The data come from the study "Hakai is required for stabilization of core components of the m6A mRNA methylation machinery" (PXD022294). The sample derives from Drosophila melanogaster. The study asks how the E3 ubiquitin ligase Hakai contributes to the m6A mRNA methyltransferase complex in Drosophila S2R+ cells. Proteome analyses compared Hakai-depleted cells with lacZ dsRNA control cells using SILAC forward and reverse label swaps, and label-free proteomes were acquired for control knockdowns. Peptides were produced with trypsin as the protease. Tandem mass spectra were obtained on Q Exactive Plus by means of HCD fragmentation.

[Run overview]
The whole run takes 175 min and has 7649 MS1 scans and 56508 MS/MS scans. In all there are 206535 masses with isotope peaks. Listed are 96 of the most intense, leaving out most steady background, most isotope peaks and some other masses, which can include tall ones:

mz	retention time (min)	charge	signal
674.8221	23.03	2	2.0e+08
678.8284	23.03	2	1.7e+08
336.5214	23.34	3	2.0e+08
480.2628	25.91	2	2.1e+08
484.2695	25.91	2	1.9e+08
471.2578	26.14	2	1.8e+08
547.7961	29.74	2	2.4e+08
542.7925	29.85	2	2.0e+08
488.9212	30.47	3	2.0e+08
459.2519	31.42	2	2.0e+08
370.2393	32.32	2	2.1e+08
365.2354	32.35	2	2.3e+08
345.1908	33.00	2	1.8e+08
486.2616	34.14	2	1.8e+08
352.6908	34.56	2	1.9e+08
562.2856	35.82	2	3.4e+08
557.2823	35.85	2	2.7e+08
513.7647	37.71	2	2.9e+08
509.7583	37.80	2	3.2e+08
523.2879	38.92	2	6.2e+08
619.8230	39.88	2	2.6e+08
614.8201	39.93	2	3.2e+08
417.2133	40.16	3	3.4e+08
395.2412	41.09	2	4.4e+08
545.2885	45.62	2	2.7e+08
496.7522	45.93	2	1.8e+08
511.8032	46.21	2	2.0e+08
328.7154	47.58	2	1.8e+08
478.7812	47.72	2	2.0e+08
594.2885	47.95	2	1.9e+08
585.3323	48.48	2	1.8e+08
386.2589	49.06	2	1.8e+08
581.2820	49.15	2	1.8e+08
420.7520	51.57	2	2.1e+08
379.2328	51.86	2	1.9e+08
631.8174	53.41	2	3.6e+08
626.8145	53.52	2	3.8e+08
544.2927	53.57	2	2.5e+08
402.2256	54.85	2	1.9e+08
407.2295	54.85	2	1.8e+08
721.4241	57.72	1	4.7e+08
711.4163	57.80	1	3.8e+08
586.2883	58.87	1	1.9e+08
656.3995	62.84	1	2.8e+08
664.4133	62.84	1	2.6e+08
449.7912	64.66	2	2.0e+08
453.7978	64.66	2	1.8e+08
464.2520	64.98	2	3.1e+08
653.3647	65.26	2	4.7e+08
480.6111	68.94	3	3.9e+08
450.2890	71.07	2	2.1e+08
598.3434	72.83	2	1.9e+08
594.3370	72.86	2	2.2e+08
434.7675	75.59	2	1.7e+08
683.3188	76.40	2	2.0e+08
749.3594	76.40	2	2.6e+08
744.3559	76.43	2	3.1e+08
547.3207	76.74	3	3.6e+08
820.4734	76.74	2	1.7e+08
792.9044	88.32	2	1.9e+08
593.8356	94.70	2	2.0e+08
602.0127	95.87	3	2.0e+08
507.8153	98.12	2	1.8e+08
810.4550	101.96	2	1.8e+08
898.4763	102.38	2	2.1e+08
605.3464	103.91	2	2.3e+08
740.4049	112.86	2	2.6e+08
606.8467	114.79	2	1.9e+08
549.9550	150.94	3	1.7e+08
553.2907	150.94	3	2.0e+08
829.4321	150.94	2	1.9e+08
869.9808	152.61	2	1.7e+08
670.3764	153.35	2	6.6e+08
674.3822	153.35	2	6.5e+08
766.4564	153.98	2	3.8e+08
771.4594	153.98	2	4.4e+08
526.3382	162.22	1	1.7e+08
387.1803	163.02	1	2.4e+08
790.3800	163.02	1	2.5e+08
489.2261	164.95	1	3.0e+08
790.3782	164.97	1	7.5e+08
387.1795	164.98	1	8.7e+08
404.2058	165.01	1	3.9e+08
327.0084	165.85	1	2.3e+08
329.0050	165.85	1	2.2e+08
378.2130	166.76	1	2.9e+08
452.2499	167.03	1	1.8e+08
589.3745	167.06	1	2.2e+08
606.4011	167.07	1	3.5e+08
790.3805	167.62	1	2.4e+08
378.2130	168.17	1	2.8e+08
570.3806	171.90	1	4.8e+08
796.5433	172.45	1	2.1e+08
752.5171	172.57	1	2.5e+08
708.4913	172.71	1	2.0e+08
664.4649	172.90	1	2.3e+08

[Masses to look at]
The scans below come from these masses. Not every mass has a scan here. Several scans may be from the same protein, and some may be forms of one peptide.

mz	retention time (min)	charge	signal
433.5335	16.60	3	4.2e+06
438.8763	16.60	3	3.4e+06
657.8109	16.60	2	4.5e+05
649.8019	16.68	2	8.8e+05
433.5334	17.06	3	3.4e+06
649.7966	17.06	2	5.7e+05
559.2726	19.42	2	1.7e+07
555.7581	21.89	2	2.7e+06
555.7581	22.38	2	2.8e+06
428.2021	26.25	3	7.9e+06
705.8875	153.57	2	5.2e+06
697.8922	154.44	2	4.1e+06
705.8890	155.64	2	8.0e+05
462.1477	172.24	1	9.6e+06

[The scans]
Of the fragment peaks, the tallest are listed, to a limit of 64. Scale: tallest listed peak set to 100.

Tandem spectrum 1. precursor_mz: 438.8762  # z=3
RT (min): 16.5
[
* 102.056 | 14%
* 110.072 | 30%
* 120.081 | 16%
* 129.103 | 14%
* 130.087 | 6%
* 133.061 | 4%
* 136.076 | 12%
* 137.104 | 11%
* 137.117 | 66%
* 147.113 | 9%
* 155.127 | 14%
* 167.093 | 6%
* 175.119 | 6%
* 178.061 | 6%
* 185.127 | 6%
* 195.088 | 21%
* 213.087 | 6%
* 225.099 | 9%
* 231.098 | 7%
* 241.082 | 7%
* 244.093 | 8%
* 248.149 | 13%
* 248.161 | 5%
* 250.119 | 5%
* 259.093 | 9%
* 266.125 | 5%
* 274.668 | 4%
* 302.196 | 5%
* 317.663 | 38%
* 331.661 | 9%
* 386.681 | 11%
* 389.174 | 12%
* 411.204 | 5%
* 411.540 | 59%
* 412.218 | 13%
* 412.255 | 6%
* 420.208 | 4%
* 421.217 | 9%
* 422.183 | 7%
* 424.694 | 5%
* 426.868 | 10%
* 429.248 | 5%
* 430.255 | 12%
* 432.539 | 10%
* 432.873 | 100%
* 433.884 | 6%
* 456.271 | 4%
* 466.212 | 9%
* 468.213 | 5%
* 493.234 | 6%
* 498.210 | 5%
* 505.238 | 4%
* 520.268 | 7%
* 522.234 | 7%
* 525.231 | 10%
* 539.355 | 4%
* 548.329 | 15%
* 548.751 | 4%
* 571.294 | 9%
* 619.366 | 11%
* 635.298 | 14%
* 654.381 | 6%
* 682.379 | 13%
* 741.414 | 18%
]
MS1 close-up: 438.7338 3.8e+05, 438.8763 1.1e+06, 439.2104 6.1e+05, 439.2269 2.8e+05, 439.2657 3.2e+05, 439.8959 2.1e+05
Candidates:
#1 EK[+8.0142]NYHDAM[+15.9949]FK[+8.0142] | confident, 99%
Fragment assignments: 432.873 (precursor-H2O+++) | 137.117 (y1-H2O) | 110.072 (imm(H)) | 120.081 (imm(F)) | 635.298 (y5) | 155.127 (y1) | 102.056 (a1) | 248.149 (b2-H2O) | 389.174 (b6-H2O++) | 136.076 (imm(Y)) | 386.681 (y6++) | 525.231 (y8++) | 571.294 (y5-CH4SO) | 331.661 (b5-H2O++) | 520.268 (y4) | 493.234 (y8-CH4SO++) | 302.196 (y2) | 424.694 (b7-H2O++) | 468.213 (y7++) | 498.210 (b8-H2O++) | 456.271 (y4-CH4SO)

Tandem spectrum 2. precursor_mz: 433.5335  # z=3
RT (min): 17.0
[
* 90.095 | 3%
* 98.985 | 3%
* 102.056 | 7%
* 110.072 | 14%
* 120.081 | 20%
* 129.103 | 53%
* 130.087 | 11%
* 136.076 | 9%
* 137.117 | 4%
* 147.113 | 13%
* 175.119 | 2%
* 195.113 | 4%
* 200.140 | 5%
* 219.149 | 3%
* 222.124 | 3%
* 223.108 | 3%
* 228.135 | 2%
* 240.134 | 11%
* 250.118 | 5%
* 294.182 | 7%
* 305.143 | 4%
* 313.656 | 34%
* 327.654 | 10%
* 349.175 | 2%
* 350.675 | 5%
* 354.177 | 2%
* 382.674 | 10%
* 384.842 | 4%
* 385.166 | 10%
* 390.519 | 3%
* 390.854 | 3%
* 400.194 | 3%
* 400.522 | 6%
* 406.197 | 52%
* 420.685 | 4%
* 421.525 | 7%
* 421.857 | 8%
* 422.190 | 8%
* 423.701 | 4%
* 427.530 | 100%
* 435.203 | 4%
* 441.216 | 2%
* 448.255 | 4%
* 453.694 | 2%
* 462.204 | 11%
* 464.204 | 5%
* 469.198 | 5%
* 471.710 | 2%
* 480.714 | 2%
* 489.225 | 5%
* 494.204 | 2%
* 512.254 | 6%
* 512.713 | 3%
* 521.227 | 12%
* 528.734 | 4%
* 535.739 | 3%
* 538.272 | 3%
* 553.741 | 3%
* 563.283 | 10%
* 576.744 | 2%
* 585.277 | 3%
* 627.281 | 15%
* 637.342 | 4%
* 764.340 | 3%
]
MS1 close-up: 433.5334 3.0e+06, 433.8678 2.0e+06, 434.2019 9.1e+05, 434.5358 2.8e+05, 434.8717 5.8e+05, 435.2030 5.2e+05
Candidates:
#1 EKNYHDAM[+15.9949]FK | confident, 99%
Fragment assignments: 427.530 (precursor-H2O+++) | 129.103 (y1-H2O) | 120.081 (imm(F)) | 627.281 (y5) | 110.072 (imm(H)) | 147.113 (y1) | 521.227 (y8++) | 240.134 (b2-H2O) | 130.087 (y1-NH3) | 563.283 (y5-CH4SO) | 382.674 (y6++) | 327.654 (b5-H2O++) | 385.166 (b6-H2O++) | 136.076 (imm(Y)) | 102.056 (a1) | 294.182 (y2) | 512.254 (y4) | 489.225 (y8-CH4SO++) | 350.675 (y6-CH4SO++) | 464.204 (y7++) | 420.685 (b7-H2O++) | 448.255 (y4-CH4SO) | 305.143 (y5-H2O++) | 512.713 (y8-NH3++) | 764.340 (y6) | 390.854 (y9+++ iso1) | 585.277 (y9++) | 390.519 (y9+++) | 354.177 (b3-H2O) | 441.216 (y3) | 494.204 (b8-H2O++) | 576.744 (b9++)

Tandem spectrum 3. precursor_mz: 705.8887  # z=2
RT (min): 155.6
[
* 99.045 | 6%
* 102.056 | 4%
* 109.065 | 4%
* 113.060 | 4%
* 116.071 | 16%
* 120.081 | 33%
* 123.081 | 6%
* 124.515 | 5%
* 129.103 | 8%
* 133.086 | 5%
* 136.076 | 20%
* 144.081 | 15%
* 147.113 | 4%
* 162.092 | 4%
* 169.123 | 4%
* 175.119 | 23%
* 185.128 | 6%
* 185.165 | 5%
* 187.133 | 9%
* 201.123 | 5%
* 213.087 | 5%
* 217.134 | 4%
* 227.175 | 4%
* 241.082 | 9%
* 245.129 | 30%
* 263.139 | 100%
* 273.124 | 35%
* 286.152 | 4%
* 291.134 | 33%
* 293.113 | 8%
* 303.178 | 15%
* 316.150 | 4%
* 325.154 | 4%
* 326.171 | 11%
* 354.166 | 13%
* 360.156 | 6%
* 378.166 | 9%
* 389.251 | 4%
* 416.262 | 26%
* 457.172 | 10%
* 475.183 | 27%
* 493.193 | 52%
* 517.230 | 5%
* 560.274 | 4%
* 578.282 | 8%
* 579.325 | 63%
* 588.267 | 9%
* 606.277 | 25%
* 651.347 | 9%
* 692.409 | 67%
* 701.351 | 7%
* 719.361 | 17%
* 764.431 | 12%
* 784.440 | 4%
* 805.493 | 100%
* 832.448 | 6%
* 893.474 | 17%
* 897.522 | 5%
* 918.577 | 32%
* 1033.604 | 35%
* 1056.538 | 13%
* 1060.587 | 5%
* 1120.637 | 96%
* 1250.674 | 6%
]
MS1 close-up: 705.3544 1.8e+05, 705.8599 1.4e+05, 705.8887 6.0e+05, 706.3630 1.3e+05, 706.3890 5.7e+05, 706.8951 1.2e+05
Candidates:
#1 [+42.0106]-TFSDILLYIQR | fairly confident, 85%
Fragment assignments: 263.139 (a2) | 805.493 (y6) | 1120.637 (y9) | 692.409 (y5) | 579.325 (y4) | 493.193 (b4) | 273.124 (b2-H2O) | 1033.604 (y8) | 291.134 (b2) | 120.081 (imm(F)) | 918.577 (y7) | 475.183 (b4-H2O) | 416.262 (y3) | 606.277 (b5) | 175.119 (y1) | 136.076 (imm(Y)) | 719.361 (b6) | 116.071 (a1) | 303.178 (y2) | 588.267 (b5-H2O) | 378.166 (b3) | 578.282 (a5) | 701.351 (b6-H2O) | 1250.674 (y10-NH3) | 360.156 (b3-H2O) | 832.448 (b7) | 316.150 (internal SDI) | 227.175 (internal IL) | 286.152 (y2-NH3)

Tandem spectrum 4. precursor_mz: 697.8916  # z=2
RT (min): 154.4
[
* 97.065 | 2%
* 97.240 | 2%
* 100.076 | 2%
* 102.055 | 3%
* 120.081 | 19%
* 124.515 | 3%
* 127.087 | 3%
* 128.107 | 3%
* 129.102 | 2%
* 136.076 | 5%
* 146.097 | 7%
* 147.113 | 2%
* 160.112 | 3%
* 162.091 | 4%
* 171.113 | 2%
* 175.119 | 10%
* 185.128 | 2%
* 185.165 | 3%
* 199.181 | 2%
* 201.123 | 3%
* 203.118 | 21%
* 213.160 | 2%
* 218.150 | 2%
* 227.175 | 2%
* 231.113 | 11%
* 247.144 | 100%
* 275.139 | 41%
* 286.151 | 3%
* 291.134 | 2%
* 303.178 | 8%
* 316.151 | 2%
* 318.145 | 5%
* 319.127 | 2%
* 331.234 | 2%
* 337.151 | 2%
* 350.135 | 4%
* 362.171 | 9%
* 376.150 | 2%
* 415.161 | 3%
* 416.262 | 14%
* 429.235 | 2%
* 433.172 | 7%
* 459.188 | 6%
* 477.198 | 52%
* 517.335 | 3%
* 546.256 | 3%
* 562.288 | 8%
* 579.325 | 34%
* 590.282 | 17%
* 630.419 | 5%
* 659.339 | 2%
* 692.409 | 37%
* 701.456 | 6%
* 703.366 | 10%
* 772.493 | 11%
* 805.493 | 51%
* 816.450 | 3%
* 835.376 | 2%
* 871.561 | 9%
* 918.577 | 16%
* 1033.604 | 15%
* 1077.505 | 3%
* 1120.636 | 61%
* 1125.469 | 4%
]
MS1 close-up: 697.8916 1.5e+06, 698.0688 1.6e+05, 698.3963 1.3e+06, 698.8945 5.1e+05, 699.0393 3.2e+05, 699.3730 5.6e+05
Relative to scan 3, the neutral mass is about 15.99 Da lighter. The peaks in common include scan 3's y2, y3, y4, y5, y6, y7, y8 and y9. Shifted by that mass: scan 3's b2 to 275.139, b3 to 362.171, b4 to 477.198, b5 to 590.282, b6 to 703.366.
Candidates:
#1 [+26.0157]-TFSDILLYIQR | fairly confident, 85%
Fragment assignments: 247.144 (a2) | 1120.636 (y9) | 477.198 (b4) | 805.493 (y6) | 275.139 (b2) | 692.409 (y5) | 579.325 (y4) | 120.081 (imm(F)) | 590.282 (b5) | 918.577 (y7) | 1033.604 (y8) | 416.262 (y3) | 175.119 (y1) | 703.366 (b6) | 362.171 (b3) | 562.288 (a5) | 303.178 (y2) | 459.188 (b4-H2O) | 136.076 (imm(Y)) | 350.135 (internal FSD) | 816.450 (b7) | 286.151 (y2-NH3) | 199.181 (internal IL-CO) | 227.175 (internal IL) | 316.151 (internal SDI) | 429.235 (internal SDIL) | 100.076 (a1)

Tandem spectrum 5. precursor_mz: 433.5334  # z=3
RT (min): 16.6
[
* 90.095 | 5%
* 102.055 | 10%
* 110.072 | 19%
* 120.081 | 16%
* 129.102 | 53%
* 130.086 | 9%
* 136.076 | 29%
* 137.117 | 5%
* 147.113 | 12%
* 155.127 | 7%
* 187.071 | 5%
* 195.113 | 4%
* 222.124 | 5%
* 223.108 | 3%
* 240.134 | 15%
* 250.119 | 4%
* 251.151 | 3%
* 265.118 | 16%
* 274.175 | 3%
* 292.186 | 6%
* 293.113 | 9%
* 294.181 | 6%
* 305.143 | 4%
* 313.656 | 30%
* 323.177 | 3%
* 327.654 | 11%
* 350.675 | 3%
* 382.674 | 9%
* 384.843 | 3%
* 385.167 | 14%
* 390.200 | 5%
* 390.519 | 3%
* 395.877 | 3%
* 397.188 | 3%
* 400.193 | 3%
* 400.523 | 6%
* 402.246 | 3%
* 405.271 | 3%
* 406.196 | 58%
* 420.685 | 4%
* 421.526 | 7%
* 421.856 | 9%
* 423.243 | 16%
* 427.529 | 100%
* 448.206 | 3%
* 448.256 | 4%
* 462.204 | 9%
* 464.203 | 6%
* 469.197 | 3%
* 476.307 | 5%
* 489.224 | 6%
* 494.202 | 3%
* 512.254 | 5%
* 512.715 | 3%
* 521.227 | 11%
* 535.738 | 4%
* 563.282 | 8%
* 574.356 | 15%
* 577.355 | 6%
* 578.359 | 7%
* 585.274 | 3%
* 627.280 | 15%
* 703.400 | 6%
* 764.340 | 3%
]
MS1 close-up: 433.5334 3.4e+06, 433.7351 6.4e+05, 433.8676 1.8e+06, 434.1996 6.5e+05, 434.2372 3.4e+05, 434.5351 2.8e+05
Same precursor as scan 2 and at about the same time. Recurring here: that scan's y4, y5, y6, y6++, y7++, y8++, y9++ and y9+++.
Candidates:
#1 EKNYHDAM[+15.9949]FK | confident, 99%
Fragment assignments: 427.529 (precursor-H2O+++) | 129.102 (y1-H2O) | 136.076 (imm(Y)) | 110.072 (imm(H)) | 120.081 (imm(F)) | 240.134 (b2-H2O) | 627.280 (y5) | 385.167 (b6-H2O++) | 147.113 (y1) | 327.654 (b5-H2O++) | 521.227 (y8++) | 102.055 (a1) | 382.674 (y6++) | 130.086 (y1-NH3) | 563.282 (y5-CH4SO) | 294.181 (y2) | 489.224 (y8-CH4SO++) | 464.203 (y7++) | 187.071 (internal DA) | 512.254 (y4) | 305.143 (y5-H2O++) | 448.256 (y4-CH4SO) | 420.685 (b7-H2O++) | 350.675 (y6-CH4SO++) | 494.202 (b8-H2O++) | 512.715 (y8-NH3++) | 764.340 (y6) | 585.274 (y9++) | 390.519 (y9+++)

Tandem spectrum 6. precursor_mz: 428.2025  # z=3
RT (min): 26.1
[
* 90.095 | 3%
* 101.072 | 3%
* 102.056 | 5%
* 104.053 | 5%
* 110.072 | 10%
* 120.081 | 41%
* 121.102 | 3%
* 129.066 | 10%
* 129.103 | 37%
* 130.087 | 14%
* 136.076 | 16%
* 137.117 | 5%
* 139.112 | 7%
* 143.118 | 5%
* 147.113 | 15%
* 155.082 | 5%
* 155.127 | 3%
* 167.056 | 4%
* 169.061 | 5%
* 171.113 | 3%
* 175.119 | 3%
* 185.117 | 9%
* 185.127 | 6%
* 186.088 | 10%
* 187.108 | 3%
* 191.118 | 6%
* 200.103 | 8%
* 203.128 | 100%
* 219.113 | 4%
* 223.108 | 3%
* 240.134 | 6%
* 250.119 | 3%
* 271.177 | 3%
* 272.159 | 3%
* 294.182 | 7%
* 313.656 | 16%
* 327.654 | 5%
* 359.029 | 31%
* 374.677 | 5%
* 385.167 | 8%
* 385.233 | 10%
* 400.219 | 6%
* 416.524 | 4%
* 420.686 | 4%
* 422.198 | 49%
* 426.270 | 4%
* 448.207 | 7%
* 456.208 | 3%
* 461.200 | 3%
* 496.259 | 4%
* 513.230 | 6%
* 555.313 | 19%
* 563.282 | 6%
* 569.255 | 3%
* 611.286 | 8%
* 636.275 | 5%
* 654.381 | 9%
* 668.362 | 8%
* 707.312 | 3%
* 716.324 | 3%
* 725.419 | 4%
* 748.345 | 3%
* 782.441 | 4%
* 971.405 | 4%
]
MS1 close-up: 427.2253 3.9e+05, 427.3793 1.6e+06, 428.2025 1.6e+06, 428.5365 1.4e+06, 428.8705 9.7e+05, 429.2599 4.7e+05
Against scan 5, the neutral mass is about 15.99 Da lighter. Recurring here: that scan's y1 and y2. Moved by the same mass, divided by the ion's charge: that scan's y4 to 496.259, y5 to 611.286, y6 to 748.345, y6++ to 374.677, y7++ to 456.208.
Candidates:
#1 EKNYHDAMFK | confident, 99%
Fragment assignments: 422.198 (precursor-H2O+++) | 120.081 (imm(F)) | 129.103 (y1-H2O) | 136.076 (imm(Y)) | 147.113 (y1) | 130.087 (y1-NH3) | 110.072 (imm(H)) | 611.286 (y5) | 385.167 (b6-H2O++) | 294.182 (y2) | 513.230 (y8++) | 240.134 (b2-H2O) | 102.056 (a1) | 104.053 (imm(M)) | 374.677 (y6++) | 327.654 (b5-H2O++) | 971.405 (b8-H2O) | 420.686 (b7-H2O++) | 496.259 (y4) | 748.345 (y6) | 456.208 (y7++)

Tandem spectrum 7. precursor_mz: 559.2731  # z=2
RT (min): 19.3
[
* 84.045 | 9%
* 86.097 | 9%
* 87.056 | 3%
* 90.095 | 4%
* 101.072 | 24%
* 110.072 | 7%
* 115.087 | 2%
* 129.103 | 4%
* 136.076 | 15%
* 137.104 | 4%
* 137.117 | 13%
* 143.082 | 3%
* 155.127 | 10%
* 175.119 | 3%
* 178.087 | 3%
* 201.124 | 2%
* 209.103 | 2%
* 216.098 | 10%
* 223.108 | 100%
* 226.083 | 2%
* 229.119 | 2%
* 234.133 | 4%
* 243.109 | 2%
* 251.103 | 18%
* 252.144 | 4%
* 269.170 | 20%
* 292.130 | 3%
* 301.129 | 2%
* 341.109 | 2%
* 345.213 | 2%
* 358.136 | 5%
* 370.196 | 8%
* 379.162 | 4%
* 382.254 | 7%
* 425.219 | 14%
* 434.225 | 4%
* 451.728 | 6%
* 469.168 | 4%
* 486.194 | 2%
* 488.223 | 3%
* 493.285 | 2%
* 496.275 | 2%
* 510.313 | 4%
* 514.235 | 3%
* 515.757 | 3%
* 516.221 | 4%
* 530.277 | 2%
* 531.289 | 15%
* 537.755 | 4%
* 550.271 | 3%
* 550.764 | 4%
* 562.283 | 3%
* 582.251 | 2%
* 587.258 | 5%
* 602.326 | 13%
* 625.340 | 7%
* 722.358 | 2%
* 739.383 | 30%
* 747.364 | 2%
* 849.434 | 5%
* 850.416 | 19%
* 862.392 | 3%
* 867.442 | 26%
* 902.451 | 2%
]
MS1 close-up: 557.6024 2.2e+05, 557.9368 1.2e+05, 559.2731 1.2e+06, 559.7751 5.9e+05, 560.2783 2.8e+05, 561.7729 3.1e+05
Candidates:
#1 SYQNDQINK[+8.0142] | confident, 99%
Fragment assignments: 223.108 (a2) | 739.383 (y6) | 867.442 (y7) | 101.072 (imm(Q)) | 269.170 (y2) | 850.416 (y7-NH3) | 251.103 (b2) | 136.076 (imm(Y)) | 425.219 (y7-H2O++) | 137.117 (y1-H2O) | 155.127 (y1) | 84.045 (imm(Q-NH3)) | 86.097 (imm(L/I)) | 370.196 (y6++) | 382.254 (y3) | 625.340 (y5) | 358.136 (internal QND) | 849.434 (y7-H2O) | 434.225 (y7++) | 379.162 (b3) | 510.313 (y4) | 550.764 (precursor-NH3++) | 252.144 (y2-NH3) | 292.130 (internal YQ) | 515.757 (y8++) | 87.056 (imm(N)) | 550.271 (precursor-H2O++) | 493.285 (y4-NH3) | 243.109 (internal QN) | 722.358 (y6-NH3) | 486.194 (internal QNDQ)

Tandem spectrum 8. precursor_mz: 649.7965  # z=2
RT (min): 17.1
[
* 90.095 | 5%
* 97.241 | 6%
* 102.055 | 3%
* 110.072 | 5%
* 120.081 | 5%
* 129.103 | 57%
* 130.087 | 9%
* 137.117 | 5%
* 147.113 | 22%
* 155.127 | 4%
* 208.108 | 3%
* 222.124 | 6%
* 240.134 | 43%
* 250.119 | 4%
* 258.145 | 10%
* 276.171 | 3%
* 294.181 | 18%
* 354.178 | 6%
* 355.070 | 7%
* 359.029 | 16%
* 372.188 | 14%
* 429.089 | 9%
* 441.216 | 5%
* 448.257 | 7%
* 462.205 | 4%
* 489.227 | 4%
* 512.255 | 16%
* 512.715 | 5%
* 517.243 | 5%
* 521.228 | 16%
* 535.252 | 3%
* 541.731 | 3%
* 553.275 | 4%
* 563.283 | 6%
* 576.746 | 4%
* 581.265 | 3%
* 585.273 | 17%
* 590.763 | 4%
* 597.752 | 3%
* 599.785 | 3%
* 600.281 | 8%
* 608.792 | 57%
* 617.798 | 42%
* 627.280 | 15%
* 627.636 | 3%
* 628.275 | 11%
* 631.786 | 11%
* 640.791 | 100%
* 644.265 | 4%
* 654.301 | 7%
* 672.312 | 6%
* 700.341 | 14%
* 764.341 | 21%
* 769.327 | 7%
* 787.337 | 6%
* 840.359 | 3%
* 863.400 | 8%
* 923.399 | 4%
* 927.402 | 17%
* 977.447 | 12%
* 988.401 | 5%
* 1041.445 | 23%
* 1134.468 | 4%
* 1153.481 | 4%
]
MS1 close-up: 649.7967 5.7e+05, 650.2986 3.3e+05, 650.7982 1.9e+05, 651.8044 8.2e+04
The same neutral mass as scan 5, in a different charge state and at about the same time. The peaks in common include scan 5's y1, y2, y4, y5, y6, y8++ and y9++.
Candidates:
#1 EKNYHDAM[+15.9949]FK | confident, 99%
Fragment assignments: 640.791 (precursor-H2O++) | 129.103 (y1-H2O) | 240.134 (b2-H2O) | 617.798 (precursor-CH4SO++) | 1041.445 (y8) | 147.113 (y1) | 764.341 (y6) | 294.181 (y2) | 585.273 (y9++) | 927.402 (y7) | 521.228 (y8++) | 512.255 (y4) | 627.280 (y5) | 372.188 (b3) | 700.341 (y6-CH4SO) | 977.447 (y8-CH4SO) | 258.145 (b2) | 130.087 (y1-NH3) | 863.400 (y7-CH4SO) | 769.327 (b6-H2O) | 448.257 (y4-CH4SO) | 654.301 (b5-H2O) | 787.337 (b6) | 563.283 (y5-CH4SO) | 354.178 (b3-H2O) | 672.312 (b5) | 120.081 (imm(F)) | 517.243 (b4-H2O) | 110.072 (imm(H)) | 512.715 (y8-NH3++) | 441.216 (y3) | 489.227 (y8-CH4SO++) | 1134.468 (b9-H2O) | 576.746 (b9++) | 553.275 (y9-CH4SO++) | 535.252 (b4) | 840.359 (b7-H2O) | 102.055 (a1) | 276.171 (y2-H2O)

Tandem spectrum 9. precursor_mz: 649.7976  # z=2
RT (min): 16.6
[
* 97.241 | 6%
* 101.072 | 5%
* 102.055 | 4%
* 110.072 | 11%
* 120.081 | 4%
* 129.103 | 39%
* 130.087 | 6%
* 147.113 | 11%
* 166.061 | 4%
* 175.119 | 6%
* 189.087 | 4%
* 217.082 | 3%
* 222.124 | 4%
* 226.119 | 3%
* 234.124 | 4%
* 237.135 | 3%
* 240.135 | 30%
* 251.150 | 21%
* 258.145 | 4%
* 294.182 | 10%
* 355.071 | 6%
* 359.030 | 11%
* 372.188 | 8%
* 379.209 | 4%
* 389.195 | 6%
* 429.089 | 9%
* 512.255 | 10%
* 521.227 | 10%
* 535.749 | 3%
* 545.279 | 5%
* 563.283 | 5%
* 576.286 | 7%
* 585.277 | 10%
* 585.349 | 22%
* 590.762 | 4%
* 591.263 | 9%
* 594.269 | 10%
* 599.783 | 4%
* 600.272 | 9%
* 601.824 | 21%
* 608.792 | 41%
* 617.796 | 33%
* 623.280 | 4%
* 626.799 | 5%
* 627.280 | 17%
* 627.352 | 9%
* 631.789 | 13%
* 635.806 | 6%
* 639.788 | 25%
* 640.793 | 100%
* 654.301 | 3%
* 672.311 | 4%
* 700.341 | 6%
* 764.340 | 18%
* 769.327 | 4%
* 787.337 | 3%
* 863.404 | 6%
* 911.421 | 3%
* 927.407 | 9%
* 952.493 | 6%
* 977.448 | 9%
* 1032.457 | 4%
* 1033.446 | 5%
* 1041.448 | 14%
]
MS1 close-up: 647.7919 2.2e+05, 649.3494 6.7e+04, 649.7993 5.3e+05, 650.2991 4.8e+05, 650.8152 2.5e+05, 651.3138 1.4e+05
Same neutral mass as scan 2, at another charge and at about the same time. Shared peaks include that scan's y1, y2, y4, y5, y6, y8++ and y9++.
Candidates:
#1 EKNYHDAM[+15.9949]FK | confident, 99%
Fragment assignments: 640.793 (precursor-H2O++) | 129.103 (y1-H2O) | 617.796 (precursor-CH4SO++) | 240.135 (b2-H2O) | 764.340 (y6) | 627.280 (y5) | 1041.448 (y8) | 110.072 (imm(H)) | 147.113 (y1) | 512.255 (y4) | 521.227 (y8++) | 294.182 (y2) | 585.277 (y9++) | 927.407 (y7) | 977.448 (y8-CH4SO) | 372.188 (b3) | 700.341 (y6-CH4SO) | 130.087 (y1-NH3) | 863.404 (y7-CH4SO) | 563.283 (y5-CH4SO) | 672.311 (b5) | 258.145 (b2) | 769.327 (b6-H2O) | 120.081 (imm(F)) | 102.055 (a1) | 787.337 (b6) | 654.301 (b5-H2O)

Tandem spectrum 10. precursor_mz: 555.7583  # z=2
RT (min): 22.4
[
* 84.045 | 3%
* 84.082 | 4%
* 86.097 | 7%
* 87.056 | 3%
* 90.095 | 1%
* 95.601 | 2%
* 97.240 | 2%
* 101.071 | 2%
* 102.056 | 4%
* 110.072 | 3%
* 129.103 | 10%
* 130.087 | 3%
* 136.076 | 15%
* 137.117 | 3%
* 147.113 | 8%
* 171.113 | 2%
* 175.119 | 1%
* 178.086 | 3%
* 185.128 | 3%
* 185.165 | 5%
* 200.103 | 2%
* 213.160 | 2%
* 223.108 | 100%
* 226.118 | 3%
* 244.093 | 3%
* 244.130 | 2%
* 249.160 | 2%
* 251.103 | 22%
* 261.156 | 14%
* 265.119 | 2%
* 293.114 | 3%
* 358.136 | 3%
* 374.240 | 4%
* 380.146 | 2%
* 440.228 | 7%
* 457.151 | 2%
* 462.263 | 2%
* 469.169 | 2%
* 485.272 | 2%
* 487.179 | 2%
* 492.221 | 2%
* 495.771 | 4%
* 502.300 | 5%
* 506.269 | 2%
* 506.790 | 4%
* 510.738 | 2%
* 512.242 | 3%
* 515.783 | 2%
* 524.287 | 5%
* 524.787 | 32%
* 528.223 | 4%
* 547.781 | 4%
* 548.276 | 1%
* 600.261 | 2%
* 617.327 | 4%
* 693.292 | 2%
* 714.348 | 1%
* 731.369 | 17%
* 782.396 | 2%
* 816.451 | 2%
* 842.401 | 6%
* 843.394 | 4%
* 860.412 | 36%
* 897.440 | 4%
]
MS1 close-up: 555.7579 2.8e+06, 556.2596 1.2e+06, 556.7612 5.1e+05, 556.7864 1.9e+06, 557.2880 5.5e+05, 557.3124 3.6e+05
Against scan 7, this peptide measures about 7.03 Da lighter. Recurring here: scan 7's b2. Moved by the same mass, divided by the ion's charge: that scan's y7 to 860.412, y8++ to 512.242.
Candidates:
#1 SYQ[+0.9840]NDQINK | confident, 99%
Fragment assignments: 223.108 (a2) | 860.412 (y7) | 251.103 (b2) | 731.369 (y6) | 136.076 (imm(Y)) | 261.156 (y2) | 129.103 (y1-H2O) | 147.113 (y1) | 86.097 (imm(L/I)) | 842.401 (y7-H2O) | 502.300 (y4) | 374.240 (y3) | 84.082 (imm(K-NH3)) | 617.327 (y5) | 130.087 (y1-NH3) | 358.136 (internal NDQ) | 512.242 (y8++) | 84.045 (imm(Q-NH3)) | 293.114 (internal YQ[+0.9840]) | 87.056 (imm(N)) | 244.093 (internal Q[+0.9840]N) | 380.146 (b3) | 244.130 (y2-NH3) | 265.119 (internal YQ[+0.9840]-CO) | 101.071 (imm(Q)) | 487.179 (internal Q[+0.9840]NDQ) | 485.272 (y4-NH3) | 714.348 (y6-NH3)

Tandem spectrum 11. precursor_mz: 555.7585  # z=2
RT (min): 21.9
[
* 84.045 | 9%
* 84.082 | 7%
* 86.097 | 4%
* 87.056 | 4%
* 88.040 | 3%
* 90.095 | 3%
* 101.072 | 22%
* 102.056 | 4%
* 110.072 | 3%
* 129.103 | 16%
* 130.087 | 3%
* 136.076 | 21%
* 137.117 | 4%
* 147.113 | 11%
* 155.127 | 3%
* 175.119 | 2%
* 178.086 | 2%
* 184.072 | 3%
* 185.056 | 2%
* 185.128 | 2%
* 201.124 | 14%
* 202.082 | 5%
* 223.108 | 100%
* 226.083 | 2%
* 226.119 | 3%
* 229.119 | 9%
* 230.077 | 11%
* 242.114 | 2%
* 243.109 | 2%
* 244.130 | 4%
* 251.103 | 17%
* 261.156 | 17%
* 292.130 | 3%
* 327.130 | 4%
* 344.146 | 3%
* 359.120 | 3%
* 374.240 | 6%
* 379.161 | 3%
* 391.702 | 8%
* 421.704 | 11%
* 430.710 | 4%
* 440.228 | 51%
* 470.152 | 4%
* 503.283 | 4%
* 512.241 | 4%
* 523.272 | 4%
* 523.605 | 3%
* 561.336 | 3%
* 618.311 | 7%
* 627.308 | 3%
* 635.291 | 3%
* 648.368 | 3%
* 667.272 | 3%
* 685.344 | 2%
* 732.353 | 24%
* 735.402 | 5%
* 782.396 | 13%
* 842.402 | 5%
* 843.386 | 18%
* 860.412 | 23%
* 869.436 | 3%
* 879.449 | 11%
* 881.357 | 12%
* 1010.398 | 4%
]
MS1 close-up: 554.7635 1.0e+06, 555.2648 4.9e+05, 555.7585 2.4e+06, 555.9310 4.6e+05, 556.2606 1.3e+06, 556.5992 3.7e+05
The same precursor as scan 10 and at about the same time. A modification may sit on another residue here, which would move the fragments between the two sites. The peaks in common include that scan's b2, y1, y2, y3, y7 and y8++.
Candidates:
#1 SYQNDQ[+0.9840]INK | confident, 99%
Fragment assignments: 223.108 (a2) | 732.353 (y6) | 860.412 (y7) | 101.072 (imm(Q)) | 136.076 (imm(Y)) | 843.386 (y7-NH3) | 251.103 (b2) | 261.156 (y2) | 129.103 (y1-H2O) | 421.704 (y7-H2O++) | 147.113 (y1) | 230.077 (internal ND) | 84.045 (imm(Q-NH3)) | 84.082 (imm(K-NH3)) | 618.311 (y5) | 374.240 (y3) | 842.402 (y7-H2O) | 202.082 (internal ND-CO) | 87.056 (imm(N)) | 430.710 (y7++) | 86.097 (imm(L/I)) | 503.283 (y4) | 512.241 (y8++) | 244.130 (y2-NH3) | 130.087 (y1-NH3) | 292.130 (internal YQ) | 379.161 (b3) | 88.040 (imm(D)) | 359.120 (internal NDQ[+0.9840]) | 243.109 (internal QN)

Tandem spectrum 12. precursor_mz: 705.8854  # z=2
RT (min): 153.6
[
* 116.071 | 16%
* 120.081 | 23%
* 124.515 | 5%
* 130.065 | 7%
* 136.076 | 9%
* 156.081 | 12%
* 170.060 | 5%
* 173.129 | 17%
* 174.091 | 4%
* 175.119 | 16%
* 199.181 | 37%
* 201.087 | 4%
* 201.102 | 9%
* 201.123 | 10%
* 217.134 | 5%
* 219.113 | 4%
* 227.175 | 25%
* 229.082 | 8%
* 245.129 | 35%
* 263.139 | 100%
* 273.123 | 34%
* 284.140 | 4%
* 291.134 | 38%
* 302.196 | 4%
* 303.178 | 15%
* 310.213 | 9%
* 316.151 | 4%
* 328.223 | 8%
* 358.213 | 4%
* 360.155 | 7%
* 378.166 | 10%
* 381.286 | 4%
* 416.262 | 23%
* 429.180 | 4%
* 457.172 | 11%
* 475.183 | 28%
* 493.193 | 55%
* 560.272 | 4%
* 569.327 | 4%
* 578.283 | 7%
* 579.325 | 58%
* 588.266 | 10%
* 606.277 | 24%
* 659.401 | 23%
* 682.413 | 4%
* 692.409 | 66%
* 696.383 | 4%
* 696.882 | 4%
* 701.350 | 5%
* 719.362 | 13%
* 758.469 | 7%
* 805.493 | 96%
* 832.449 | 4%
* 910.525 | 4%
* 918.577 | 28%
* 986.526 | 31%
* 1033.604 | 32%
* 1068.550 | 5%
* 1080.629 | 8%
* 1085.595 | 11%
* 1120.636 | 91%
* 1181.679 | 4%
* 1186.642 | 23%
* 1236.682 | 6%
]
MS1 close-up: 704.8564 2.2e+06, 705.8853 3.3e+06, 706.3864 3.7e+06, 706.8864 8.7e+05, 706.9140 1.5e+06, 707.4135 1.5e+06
The same precursor as scan 3, but 2 min earlier. Recurring here: scan 3's y2, y3, y4, y5, y6, y7, y8 and y9.
Candidates:
#1 [+42.0106]-TFSDILLYIQR | fairly confident, 85%
Fragment assignments: 263.139 (a2) | 805.493 (y6) | 1120.636 (y9) | 692.409 (y5) | 579.325 (y4) | 493.193 (b4) | 291.134 (b2) | 199.181 (internal IL-CO) | 273.123 (b2-H2O) | 1033.604 (y8) | 475.183 (b4-H2O) | 918.577 (y7) | 227.175 (internal IL) | 606.277 (b5) | 120.081 (imm(F)) | 416.262 (y3) | 116.071 (a1) | 175.119 (y1) | 303.178 (y2) | 719.362 (b6) | 588.266 (b5-H2O) | 378.166 (b3) | 136.076 (imm(Y)) | 360.155 (b3-H2O) | 578.283 (a5) | 701.350 (b6-H2O) | 696.882 (precursor-H2O++) | 316.151 (internal SDI) | 832.449 (b7)

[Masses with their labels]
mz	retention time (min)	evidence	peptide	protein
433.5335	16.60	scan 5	EKNYHDAM[+15.9949]FK	eIF3l
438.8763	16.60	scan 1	EK[+8.0142]NYHDAM[+15.9949]FK[+8.0142]	eIF3l
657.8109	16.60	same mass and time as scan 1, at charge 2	EK[+8.0142]NYHDAM[+15.9949]FK[+8.0142]	eIF3l
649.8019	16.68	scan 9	EKNYHDAM[+15.9949]FK	eIF3l
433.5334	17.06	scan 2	EKNYHDAM[+15.9949]FK	eIF3l
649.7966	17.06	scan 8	EKNYHDAM[+15.9949]FK	eIF3l
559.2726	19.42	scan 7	SYQNDQINK[+8.0142]	eIF3l
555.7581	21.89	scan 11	SYQNDQ[+0.9840]INK	eIF3l
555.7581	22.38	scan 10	SYQ[+0.9840]NDQINK	eIF3l
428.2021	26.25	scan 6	EKNYHDAMFK	eIF3l
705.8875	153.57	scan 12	[+42.0106]-TFSDILLYIQR	eIF3l
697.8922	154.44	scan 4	[+26.0157]-TFSDILLYIQR	eIF3l
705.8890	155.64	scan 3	[+42.0106]-TFSDILLYIQR	eIF3l
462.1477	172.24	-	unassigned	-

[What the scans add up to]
- Scans 1, 2, 3, 4, 5, 6, 7, 8, 9, 10, 11 and 12: 3 peptides of Eukaryotic translation initiation factor 3 subunit L (eIF3l, Q9VTU4). These scans cover residues 306-316, 325-333 and 363-372 of its 539 residues.